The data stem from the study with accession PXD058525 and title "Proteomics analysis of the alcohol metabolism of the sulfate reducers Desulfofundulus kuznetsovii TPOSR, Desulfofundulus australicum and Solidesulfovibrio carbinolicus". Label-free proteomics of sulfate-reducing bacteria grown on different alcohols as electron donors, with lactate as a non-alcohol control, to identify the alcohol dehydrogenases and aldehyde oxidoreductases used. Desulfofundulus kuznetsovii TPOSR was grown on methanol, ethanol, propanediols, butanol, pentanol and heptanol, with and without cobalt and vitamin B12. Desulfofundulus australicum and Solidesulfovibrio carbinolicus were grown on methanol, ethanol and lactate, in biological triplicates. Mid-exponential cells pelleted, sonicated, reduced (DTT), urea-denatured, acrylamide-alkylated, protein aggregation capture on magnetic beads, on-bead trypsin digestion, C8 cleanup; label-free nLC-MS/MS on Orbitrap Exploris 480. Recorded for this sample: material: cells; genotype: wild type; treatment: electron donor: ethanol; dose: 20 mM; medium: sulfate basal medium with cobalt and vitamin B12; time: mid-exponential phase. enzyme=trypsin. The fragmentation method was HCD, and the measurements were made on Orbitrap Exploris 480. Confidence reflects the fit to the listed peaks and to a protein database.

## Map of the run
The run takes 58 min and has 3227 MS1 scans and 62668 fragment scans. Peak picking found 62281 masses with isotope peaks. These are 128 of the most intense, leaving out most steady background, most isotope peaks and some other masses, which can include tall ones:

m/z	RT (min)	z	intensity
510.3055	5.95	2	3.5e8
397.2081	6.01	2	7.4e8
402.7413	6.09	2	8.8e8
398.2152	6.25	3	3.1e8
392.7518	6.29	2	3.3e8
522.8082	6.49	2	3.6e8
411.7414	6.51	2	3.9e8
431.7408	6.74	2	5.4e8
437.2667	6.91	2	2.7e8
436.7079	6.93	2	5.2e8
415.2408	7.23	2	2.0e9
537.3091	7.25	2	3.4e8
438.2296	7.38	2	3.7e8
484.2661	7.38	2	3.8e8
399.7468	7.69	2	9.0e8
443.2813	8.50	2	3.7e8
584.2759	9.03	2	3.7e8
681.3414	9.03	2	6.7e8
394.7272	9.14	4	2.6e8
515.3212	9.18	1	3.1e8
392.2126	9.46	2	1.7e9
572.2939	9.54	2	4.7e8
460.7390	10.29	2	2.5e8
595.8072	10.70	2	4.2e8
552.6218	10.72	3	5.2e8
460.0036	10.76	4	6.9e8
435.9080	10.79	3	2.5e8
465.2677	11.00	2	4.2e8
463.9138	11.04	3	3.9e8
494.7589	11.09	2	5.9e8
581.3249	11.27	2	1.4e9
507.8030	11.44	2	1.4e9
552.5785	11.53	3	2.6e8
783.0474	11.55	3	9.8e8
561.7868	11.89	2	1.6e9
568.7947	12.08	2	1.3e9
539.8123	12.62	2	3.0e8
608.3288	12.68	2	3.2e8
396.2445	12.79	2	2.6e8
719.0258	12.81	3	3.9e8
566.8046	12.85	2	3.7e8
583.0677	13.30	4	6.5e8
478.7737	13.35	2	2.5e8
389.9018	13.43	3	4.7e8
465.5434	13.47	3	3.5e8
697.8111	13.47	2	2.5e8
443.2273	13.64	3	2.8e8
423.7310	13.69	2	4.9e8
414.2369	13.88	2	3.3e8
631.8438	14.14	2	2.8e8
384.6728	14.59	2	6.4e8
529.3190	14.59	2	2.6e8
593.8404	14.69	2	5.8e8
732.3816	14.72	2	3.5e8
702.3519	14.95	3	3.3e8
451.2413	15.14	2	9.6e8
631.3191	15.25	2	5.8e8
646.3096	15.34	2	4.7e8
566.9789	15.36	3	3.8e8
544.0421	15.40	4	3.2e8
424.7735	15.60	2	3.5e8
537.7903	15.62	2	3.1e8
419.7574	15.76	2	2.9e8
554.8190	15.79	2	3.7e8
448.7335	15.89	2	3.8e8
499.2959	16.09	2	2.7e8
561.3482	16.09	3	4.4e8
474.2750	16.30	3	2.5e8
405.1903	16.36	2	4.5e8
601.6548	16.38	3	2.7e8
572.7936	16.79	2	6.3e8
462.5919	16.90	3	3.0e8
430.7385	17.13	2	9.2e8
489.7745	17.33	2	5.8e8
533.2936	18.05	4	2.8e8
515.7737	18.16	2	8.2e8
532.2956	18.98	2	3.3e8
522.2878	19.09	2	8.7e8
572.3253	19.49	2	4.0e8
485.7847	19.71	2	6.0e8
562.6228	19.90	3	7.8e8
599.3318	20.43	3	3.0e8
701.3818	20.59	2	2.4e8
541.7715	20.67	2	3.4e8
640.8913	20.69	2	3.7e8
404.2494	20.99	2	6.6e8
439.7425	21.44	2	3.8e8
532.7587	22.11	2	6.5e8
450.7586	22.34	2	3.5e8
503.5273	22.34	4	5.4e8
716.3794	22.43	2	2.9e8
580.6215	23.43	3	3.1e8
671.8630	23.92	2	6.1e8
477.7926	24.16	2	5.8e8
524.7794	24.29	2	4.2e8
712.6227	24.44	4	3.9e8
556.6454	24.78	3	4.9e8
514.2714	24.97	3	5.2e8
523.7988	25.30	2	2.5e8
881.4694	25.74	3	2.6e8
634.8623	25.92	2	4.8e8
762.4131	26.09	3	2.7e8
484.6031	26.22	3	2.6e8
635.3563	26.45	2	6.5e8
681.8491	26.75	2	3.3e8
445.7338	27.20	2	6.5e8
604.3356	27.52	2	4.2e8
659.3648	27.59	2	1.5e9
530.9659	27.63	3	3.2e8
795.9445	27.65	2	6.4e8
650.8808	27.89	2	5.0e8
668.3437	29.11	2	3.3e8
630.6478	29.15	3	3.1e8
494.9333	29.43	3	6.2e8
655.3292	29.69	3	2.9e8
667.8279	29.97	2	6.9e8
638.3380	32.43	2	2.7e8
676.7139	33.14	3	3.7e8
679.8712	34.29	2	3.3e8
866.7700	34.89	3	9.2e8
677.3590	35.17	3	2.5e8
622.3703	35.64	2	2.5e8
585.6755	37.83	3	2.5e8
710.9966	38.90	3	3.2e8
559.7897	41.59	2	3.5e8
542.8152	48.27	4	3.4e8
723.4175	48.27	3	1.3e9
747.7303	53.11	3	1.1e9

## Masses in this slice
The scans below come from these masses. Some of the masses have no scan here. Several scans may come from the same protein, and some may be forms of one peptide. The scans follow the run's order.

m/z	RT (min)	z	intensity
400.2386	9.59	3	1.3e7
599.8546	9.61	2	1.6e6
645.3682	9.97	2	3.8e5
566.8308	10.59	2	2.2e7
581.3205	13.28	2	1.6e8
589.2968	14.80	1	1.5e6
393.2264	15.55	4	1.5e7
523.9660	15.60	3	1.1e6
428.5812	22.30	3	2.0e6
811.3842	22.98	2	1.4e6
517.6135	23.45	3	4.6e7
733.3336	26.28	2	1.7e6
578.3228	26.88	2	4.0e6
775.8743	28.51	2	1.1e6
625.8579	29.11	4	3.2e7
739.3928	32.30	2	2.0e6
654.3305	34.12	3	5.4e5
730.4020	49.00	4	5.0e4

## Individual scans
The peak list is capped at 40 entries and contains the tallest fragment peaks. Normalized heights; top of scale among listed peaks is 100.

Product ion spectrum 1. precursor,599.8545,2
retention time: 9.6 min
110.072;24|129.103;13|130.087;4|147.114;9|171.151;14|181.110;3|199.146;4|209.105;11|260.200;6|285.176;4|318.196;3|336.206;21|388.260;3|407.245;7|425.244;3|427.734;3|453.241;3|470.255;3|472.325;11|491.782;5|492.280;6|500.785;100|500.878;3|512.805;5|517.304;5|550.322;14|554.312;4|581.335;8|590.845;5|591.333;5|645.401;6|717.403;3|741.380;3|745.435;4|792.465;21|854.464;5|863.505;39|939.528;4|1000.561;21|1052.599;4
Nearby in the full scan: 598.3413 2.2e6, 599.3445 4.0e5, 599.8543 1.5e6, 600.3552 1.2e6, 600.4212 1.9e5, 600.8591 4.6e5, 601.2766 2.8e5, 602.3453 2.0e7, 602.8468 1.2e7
Best hit: VVHAFKEQLK, probability 0.99
Ions assigned: y1 147.114; y2 260.200; y3 388.260; y4 517.304; y5 645.401; y6 792.465; y7 863.505; y8 1000.561; y8²⁺ 500.785; y9²⁺ 550.322; b2 199.146; b3 336.206; b4 407.245; b5 554.312; b8 939.528; b8²⁺ 470.255; b9 1052.599; y1-H2O 129.103; y1-NH3 130.087; y8-H2O²⁺ 491.782; y8-NH3²⁺ 492.280; b3-H2O 318.196; a2 171.151; p-H2O²⁺ 590.845; p-NH3²⁺ 591.333; internal HA-CO 181.110; internal HA 209.105; immonium H 110.072

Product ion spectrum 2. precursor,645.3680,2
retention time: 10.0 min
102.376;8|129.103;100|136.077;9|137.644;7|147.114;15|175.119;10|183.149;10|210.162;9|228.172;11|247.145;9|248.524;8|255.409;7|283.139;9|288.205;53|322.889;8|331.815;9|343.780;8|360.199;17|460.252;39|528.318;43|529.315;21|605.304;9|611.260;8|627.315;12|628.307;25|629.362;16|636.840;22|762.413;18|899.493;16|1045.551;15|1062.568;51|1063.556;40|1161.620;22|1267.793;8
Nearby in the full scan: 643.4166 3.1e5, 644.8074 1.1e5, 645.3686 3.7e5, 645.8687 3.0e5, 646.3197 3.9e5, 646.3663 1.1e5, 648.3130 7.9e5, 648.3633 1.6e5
Best hit: KVYGNVTPGQVK, probability 0.99
Ions assigned: y1 147.114; y5 528.318; y6 629.362; y9 899.493; y10 1062.568; y11 1161.620; b2 228.172; b7 762.413; y1-H2O 129.103; y10-NH3 1045.551; b2-H2O 210.162; p-NH3²⁺ 636.840; internal PGQ 283.139; immonium Y 136.077

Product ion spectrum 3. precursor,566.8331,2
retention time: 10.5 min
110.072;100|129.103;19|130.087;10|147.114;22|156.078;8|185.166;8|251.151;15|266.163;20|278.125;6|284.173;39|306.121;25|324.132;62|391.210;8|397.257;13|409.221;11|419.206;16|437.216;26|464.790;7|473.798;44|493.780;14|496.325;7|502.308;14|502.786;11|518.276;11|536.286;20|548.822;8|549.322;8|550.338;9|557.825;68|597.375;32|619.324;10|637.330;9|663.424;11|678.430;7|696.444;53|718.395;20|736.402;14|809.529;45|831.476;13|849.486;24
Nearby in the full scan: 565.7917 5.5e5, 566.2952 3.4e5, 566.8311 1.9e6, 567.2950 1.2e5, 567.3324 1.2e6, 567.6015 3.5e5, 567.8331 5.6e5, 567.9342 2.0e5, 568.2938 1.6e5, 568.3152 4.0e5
Best hit: EGHLVTVLHK, probability 0.99
Ions assigned: y1 147.114; y2 284.173; y3 397.257; y4 496.325; y5 597.375; y6 696.444; y7 809.529; y8²⁺ 473.798; y9²⁺ 502.308; b3 324.132; b4 437.216; b5 536.286; b6 637.330; b7 736.402; b8 849.486; b9²⁺ 493.780; y1-H2O 129.103; y1-NH3 130.087; y2-H2O 266.163; y6-H2O 678.430; y8-H2O²⁺ 464.790; b3-H2O 306.121; b4-H2O 419.206; b5-H2O 518.276; b6-H2O 619.324; b7-H2O 718.395; b8-H2O 831.476; a4 409.221; p-H2O²⁺ 557.825; internal HL 251.151; immonium H 110.072

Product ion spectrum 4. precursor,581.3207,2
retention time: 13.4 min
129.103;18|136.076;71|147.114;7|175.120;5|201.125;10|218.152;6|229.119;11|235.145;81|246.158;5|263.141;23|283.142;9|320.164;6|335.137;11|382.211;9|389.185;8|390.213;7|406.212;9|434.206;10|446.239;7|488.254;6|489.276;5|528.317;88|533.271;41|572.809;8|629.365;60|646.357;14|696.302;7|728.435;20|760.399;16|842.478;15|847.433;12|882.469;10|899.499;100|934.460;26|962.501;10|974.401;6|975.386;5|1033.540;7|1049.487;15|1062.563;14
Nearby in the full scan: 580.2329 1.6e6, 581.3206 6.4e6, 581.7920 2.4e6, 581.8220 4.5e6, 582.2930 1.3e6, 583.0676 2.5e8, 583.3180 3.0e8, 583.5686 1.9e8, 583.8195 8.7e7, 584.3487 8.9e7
Against scan 2, the neutral mass is about 128.09 Da lighter. Shared peaks include that scan's y1, y5, y6, y9 and y10.
Best hit: VYGNVTPGQVK, probability 0.99
Ions assigned: y1 147.114; y5 528.317; y6 629.365; y7 728.435; y8 842.478; y9 899.499; y10 1062.563; b2 263.141; b3 320.164; b4 434.206; b5 533.271; y1-H2O 129.103; y9-NH3 882.469; a2 235.145; a4 406.212; p-NH3²⁺ 572.809; internal VT 201.125; internal PGQ 283.142; internal YGN 335.137; internal PGQV 382.211; immonium Y 136.076

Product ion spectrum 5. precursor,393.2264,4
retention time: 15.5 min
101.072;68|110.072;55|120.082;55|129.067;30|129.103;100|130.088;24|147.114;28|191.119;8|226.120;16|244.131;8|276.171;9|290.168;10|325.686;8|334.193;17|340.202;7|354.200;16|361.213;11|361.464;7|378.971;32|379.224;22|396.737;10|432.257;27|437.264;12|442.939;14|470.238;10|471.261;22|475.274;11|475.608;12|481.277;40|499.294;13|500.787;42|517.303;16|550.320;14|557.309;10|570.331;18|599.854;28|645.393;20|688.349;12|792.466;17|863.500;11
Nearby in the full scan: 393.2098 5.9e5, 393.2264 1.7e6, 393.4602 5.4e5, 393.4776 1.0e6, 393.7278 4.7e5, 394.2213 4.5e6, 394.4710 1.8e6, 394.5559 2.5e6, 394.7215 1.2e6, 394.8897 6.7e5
Compared with scan 1, the neutral mass is about 371.18 Da heavier. Shared peaks include that scan's y1, y4, y5, y6, y7, y8²⁺ and y9²⁺. Shifted by that mass: that scan's b2 to 570.331 (b6 here).
Best hit: GADKVVHAFKEQLK, probability 0.99
Ions assigned: y1 147.114; y4 517.303; y5 645.393; y6 792.466; y6²⁺ 396.737; y7 863.500; y7²⁺ 432.257; y8²⁺ 500.787; y8³⁺ 334.193; y9²⁺ 550.320; y10²⁺ 599.854; y11³⁺ 442.939; y12³⁺ 481.277; y12⁴⁺ 361.213; y13⁴⁺ 378.971; b2 129.067; b5 471.261; b6 570.331; b7²⁺ 354.200; y1-H2O 129.103; y1-NH3 130.088; y4-H2O 499.294; a2 101.072; internal DK 244.131; internal FK 276.171; immonium H 110.072; immonium F 120.082; y12⁴⁺+i 361.464; y13⁴⁺+i 379.224

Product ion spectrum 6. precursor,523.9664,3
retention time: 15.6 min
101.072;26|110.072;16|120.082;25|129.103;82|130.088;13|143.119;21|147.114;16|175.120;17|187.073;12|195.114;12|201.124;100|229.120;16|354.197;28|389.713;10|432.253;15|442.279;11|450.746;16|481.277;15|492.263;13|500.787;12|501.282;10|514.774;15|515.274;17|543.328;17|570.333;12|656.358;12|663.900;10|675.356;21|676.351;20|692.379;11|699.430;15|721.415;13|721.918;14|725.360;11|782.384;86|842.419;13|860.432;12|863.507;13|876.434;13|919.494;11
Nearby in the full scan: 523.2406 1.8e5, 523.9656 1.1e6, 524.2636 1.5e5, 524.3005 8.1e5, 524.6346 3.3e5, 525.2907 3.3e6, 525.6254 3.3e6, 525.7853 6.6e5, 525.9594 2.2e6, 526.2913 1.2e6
The same neutral mass as scan 5, in a different charge state and at about the same time. The peaks in common include scan 5's b6, b7²⁺, y1, y7, y7²⁺, y8²⁺ and y12³⁺.
Best hit: GADKVVHAFKEQLK, probability 0.90
Ions assigned: y1 147.114; y7 863.507; y7²⁺ 432.253; y8²⁺ 500.787; y11²⁺ 663.900; y12²⁺ 721.415; y12³⁺ 481.277; b6 570.333; b7²⁺ 354.197; b8²⁺ 389.713; y1-H2O 129.103; y1-NH3 130.088; y8-NH3²⁺ 492.263; a2 101.072; immonium H 110.072; immonium F 120.082; y12²⁺+i 721.918

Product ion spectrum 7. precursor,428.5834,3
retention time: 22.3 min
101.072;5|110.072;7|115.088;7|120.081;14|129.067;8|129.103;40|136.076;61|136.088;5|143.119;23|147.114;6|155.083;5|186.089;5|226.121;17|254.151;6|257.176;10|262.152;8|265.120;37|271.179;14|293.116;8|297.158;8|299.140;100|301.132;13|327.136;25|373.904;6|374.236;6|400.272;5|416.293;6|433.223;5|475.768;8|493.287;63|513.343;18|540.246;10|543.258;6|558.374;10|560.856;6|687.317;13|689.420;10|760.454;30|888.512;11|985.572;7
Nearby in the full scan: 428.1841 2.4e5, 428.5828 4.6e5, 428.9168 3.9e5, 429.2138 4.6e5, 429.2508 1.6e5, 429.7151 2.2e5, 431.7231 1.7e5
Best hit: AGGIPQAMAALRK, probability 0.99
Ions assigned: y1 147.114; y3 416.293; y5 558.374; y6 689.420; y7 760.454; y8 888.512; y9 985.572; y9²⁺ 493.287; b2 129.067; b3 186.089; y1-H2O 129.103; y5-NH3²⁺ 271.179; a2 101.072; internal PQA 297.158

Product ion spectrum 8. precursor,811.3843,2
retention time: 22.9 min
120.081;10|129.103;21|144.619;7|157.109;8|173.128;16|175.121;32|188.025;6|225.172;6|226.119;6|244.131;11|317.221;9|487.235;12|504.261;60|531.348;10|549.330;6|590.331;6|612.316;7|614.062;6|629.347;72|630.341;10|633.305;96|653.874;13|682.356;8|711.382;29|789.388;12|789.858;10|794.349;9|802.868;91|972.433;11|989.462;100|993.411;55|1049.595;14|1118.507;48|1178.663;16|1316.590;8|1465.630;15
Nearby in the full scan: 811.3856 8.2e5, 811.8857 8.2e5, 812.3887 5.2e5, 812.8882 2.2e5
Best hit: RIMLDNMDEPTMR, probability 0.99
Ions assigned: y1 175.121; y4 504.261; y5 633.305; y8 993.411; y12 1465.630; b5 629.347; b8 989.462; b9 1118.507; b11 1316.590; y1-H2O 157.109; y4-NH3 487.235; b5-NH3 612.316; b8-NH3 972.433; p-NH3²⁺ 802.868

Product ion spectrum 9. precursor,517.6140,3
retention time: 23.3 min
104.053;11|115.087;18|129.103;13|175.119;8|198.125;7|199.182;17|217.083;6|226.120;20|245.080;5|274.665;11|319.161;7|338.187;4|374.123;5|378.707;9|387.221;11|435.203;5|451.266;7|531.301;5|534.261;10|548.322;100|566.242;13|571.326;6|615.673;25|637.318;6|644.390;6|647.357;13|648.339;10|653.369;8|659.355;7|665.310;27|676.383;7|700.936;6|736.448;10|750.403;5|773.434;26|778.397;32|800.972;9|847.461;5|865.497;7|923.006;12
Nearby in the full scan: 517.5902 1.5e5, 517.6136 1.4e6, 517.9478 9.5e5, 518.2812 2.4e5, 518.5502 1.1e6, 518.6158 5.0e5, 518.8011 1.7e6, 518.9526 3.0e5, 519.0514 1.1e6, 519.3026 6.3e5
Best hit: MPEHAVLPQPLYR, probability 0.99
Ions assigned: y1 175.119; y2 338.187; y3 451.266; y4 548.322; y4²⁺ 274.665; y5 676.383; y6 773.434; y6²⁺ 387.221; b5 566.242; b6 665.310; b7 778.397; y4-NH3 531.301; y5-NH3 659.355; y6-NH3²⁺ 378.707; a6 637.318; a7 750.403; internal PQ-CO 198.125; internal PQ 226.120; internal PEHA 435.203; internal PEHAVL 647.357; immonium M 104.053

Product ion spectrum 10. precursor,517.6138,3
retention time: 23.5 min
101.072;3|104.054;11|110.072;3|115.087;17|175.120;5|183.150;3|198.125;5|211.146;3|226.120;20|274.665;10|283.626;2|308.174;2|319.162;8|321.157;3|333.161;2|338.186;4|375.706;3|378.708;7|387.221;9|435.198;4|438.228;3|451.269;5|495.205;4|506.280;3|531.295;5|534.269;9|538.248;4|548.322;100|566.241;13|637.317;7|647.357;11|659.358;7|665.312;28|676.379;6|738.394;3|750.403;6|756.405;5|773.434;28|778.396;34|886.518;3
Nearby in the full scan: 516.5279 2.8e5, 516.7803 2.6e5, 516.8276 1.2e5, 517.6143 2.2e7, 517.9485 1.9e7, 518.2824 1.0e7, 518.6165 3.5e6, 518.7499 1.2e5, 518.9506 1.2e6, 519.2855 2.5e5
The same precursor as scan 9 and at about the same time. Recurring here: scan 9's y1, y2, y3, y4, y4²⁺, y5, y6 and y6²⁺.
Best hit: MPEHAVLPQPLYR, probability 0.99
Ions assigned: y1 175.120; y2 338.186; y3 451.269; y4 548.322; y4²⁺ 274.665; y5 676.379; y6 773.434; y6²⁺ 387.221; y7 886.518; b4 495.205; b5 566.241; b5²⁺ 283.626; b6 665.312; b6²⁺ 333.161; b7 778.396; b8²⁺ 438.228; y2-NH3 321.157; y4-NH3 531.295; y5-NH3 659.358; y6-NH3 756.405; y6-NH3²⁺ 378.708; a5 538.248; a6 637.317; a7 750.403; internal LP-CO 183.150; internal PQ-CO 198.125; internal LP 211.146; internal PQ 226.120; internal HAV 308.174; internal PEHA 435.198; internal PEHAV 534.269; internal PEHAVL 647.357; immonium Q 101.072; immonium M 104.054; immonium H 110.072

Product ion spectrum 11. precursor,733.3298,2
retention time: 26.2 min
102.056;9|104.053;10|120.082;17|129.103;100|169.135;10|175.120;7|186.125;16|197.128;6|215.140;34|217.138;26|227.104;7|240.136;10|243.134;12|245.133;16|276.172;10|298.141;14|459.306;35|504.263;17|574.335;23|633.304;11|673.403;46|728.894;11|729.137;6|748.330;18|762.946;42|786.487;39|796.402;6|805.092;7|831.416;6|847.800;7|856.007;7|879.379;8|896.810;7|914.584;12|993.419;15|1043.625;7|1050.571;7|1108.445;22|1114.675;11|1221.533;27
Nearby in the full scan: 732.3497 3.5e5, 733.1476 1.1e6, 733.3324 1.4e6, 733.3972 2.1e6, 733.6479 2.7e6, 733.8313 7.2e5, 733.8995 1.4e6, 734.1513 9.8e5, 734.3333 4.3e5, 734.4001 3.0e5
Against scan 8, this peptide measures about 156.11 Da lighter. Recurring here: that scan's y1, y4, y5 and y8.
Best hit: IMLDNMDEPTMR, probability 0.99
Ions assigned: y1 175.120; y4 504.263; y5 633.304; y6 748.330; y7 879.379; y8 993.419; y9 1108.445; y10 1221.533; b2 245.133; a2 217.138; immonium E 102.056; immonium M 104.053

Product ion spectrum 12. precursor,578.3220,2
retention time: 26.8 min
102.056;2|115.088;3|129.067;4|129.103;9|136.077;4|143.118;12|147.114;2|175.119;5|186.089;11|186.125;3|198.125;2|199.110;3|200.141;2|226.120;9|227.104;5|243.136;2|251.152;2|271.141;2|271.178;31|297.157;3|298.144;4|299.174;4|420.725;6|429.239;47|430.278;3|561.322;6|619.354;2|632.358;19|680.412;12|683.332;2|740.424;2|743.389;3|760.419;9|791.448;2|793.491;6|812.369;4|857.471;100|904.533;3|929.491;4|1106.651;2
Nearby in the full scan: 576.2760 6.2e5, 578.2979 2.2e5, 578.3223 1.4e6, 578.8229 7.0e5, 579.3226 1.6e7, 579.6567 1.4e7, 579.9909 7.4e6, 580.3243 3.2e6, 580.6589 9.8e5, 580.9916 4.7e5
Relative to scan 7, the neutral mass is about 128.10 Da lighter. Shared peaks include scan 7's b2 and b3. Shifted by that mass: that scan's y5 to 430.278 (y4 here), y6 to 561.322 (y5 here), y7 to 632.358 (y6 here), y8 to 760.419 (y7 here), y9 to 857.471 (y8 here).
Best hit: AGGIPQAMAALR, probability 0.99
Ions assigned: y1 175.119; y4 430.278; y5 561.322; y6 632.358; y7 760.419; y8 857.471; y8²⁺ 429.239; b2 129.067; b3 186.089; b4 299.174; y2-NH3 271.178; y7-NH3 743.389; y8-NH3²⁺ 420.725; internal PQ-CO 198.125; internal PQ 226.120; internal PQA 297.157

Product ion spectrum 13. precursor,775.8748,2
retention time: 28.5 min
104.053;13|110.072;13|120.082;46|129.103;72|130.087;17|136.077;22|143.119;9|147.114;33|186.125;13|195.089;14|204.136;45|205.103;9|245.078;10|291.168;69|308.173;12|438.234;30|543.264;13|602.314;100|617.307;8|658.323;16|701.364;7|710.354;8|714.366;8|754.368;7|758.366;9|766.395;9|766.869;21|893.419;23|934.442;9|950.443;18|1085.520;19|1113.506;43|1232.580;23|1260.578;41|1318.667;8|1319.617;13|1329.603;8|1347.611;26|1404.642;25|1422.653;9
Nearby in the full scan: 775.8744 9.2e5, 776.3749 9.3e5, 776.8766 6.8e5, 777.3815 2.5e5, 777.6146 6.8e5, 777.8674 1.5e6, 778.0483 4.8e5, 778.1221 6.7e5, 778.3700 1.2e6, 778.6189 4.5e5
Best hit: MTDLRFEGYFSGK, probability 0.99
Ions assigned: y1 147.114; y2 204.136; y3 291.168; y4 438.234; y6 658.323; y8 934.442; y10²⁺ 602.314; y11 1318.667; y12²⁺ 710.354; b5 617.307; b7 893.419; b8 950.443; b9 1113.506; b10 1260.578; b11 1347.611; b12 1404.642; y1-H2O 129.103; y1-NH3 130.087; y2-H2O 186.125; b11-H2O 1329.603; a2 205.103; a9 1085.520; a10 1232.580; a11 1319.617; p-H2O²⁺ 766.869; immonium M 104.053; immonium F 120.082; immonium Y 136.077

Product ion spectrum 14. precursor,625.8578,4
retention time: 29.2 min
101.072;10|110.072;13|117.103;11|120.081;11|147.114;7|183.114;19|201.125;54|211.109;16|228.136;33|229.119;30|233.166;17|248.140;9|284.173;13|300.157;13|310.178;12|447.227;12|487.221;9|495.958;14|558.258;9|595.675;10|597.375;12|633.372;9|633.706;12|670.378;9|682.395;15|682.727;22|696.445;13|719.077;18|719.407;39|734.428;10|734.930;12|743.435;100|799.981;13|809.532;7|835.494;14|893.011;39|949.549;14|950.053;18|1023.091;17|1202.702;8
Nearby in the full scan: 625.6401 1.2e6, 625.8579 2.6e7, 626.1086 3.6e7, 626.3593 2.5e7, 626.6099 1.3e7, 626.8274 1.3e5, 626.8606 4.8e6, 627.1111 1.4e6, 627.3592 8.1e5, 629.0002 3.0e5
Compared with scan 3, the neutral mass is about 1367.75 Da heavier. Recurring here: scan 3's y1, y2, y5, y6 and y7.
Best hit: EVVQFIDALPQKEGHLVTVLHK, probability 0.99
Ions assigned: y1 147.114; y2 284.173; y5 597.375; y6 696.445; y7 809.532; y13²⁺ 743.435; y13³⁺ 495.958; y14²⁺ 799.981; y15²⁺ 835.494; y16²⁺ 893.011; y16³⁺ 595.675; y17²⁺ 949.549; y17³⁺ 633.372; y18²⁺ 1023.091; y18³⁺ 682.395; b2 229.119; y13-H2O²⁺ 734.428; y13-NH3²⁺ 734.930; b2-H2O 211.109; b3-H2O 310.178; a2 201.125; internal VQ 228.136; internal IDA 300.157; internal FIDA 447.227; immonium Q 101.072; immonium H 110.072; immonium F 120.081; y17³⁺+i 633.706; y18³⁺+i 682.727; y17²⁺+i 950.053

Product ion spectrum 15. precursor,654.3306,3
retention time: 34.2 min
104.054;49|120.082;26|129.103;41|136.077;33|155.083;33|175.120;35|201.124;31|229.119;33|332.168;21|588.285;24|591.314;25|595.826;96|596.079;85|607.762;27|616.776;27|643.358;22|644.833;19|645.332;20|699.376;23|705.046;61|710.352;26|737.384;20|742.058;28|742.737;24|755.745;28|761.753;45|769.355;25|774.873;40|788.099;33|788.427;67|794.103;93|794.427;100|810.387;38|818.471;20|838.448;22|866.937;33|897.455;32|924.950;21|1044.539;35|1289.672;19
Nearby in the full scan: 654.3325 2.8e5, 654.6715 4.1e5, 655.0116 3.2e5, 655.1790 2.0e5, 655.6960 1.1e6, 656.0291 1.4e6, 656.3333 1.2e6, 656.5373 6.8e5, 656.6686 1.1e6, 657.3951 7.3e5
Best hit: LDLAEMLMFKDNHIDR, probability 0.99
Ions assigned: y1 175.120; y6 769.355; y7 897.455; y8 1044.539; y9²⁺ 588.285; y10²⁺ 644.833; y11²⁺ 710.352; y12²⁺ 774.873; y13²⁺ 810.387; y14²⁺ 866.937; b2 229.119; b11-H2O²⁺ 645.332; a2 201.124; immonium M 104.054; immonium F 120.082

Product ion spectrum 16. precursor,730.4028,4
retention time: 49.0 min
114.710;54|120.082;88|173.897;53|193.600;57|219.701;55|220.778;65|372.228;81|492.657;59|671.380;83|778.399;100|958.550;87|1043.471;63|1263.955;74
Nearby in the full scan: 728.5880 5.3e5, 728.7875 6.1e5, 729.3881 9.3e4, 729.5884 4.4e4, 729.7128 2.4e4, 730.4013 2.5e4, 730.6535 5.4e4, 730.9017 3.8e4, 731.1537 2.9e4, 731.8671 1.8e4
Best hit: MPEHAVLPQPLYREVVQFIDALPQK, probability 0.60
Ions assigned: y3 372.228; y6 671.380; y16²⁺ 958.550; b7 778.399; immonium F 120.082

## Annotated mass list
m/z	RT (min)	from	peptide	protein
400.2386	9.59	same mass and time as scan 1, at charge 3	VVHAFKEQLK	NAD(P)H-dependent oxidoreductase subunit E (A0A4P6HX88)
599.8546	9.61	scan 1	VVHAFKEQLK	NAD(P)H-dependent oxidoreductase subunit E (A0A4P6HX88)
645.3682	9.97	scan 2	KVYGNVTPGQVK	NAD(P)H-dependent oxidoreductase subunit E (A0A4P6HX88)
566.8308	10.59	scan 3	EGHLVTVLHK	NAD(P)H-dependent oxidoreductase subunit E (A0A4P6HX88)
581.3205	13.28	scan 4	VYGNVTPGQVK	NAD(P)H-dependent oxidoreductase subunit E (A0A4P6HX88)
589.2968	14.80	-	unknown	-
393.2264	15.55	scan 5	GADKVVHAFKEQLK	NAD(P)H-dependent oxidoreductase subunit E (A0A4P6HX88)
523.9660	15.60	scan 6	GADKVVHAFKEQLK	NAD(P)H-dependent oxidoreductase subunit E (A0A4P6HX88)
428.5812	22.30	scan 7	AGGIPQAMAALRK	nadC
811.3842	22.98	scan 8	RIMLDNMDEPTMR	nadC
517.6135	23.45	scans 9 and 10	MPEHAVLPQPLYR	NAD(P)H-dependent oxidoreductase subunit E (A0A4P6HX88)
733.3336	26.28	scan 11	IMLDNMDEPTMR	nadC
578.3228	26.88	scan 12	AGGIPQAMAALR	nadC
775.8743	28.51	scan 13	MTDLRFEGYFSGK	nadC
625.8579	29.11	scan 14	EVVQFIDALPQKEGHLVTVLHK	NAD(P)H-dependent oxidoreductase subunit E (A0A4P6HX88)
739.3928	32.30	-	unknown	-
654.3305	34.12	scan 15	LDLAEMLMFKDNHIDR	nadC
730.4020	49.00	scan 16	MPEHAVLPQPLYREVVQFIDALPQK (uncertain)	NAD(P)H-dependent oxidoreductase subunit E (A0A4P6HX88), if the peptide is right

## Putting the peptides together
- Scans 1, 2, 3, 4, 5, 6, 9, 10 and 14: 7 peptides of NAD(P)H-dependent oxidoreductase subunit E (C3Y92_00825, A0A4P6HX88, Solidesulfovibrio carbinolicus). These scans cover residues 14-48, 107-120 and 154-165 of its 171 residues. Scan 16 may belong here too.
- Scans 7, 8, 11, 12, 13 and 15: 6 peptides of nicotinate-nucleotide diphosphorylase (carboxylating) (nadC, A0A4P6HKR6, Solidesulfovibrio carbinolicus). These scans cover residues 1-13, 167-195 and 227-239 of its 296 residues.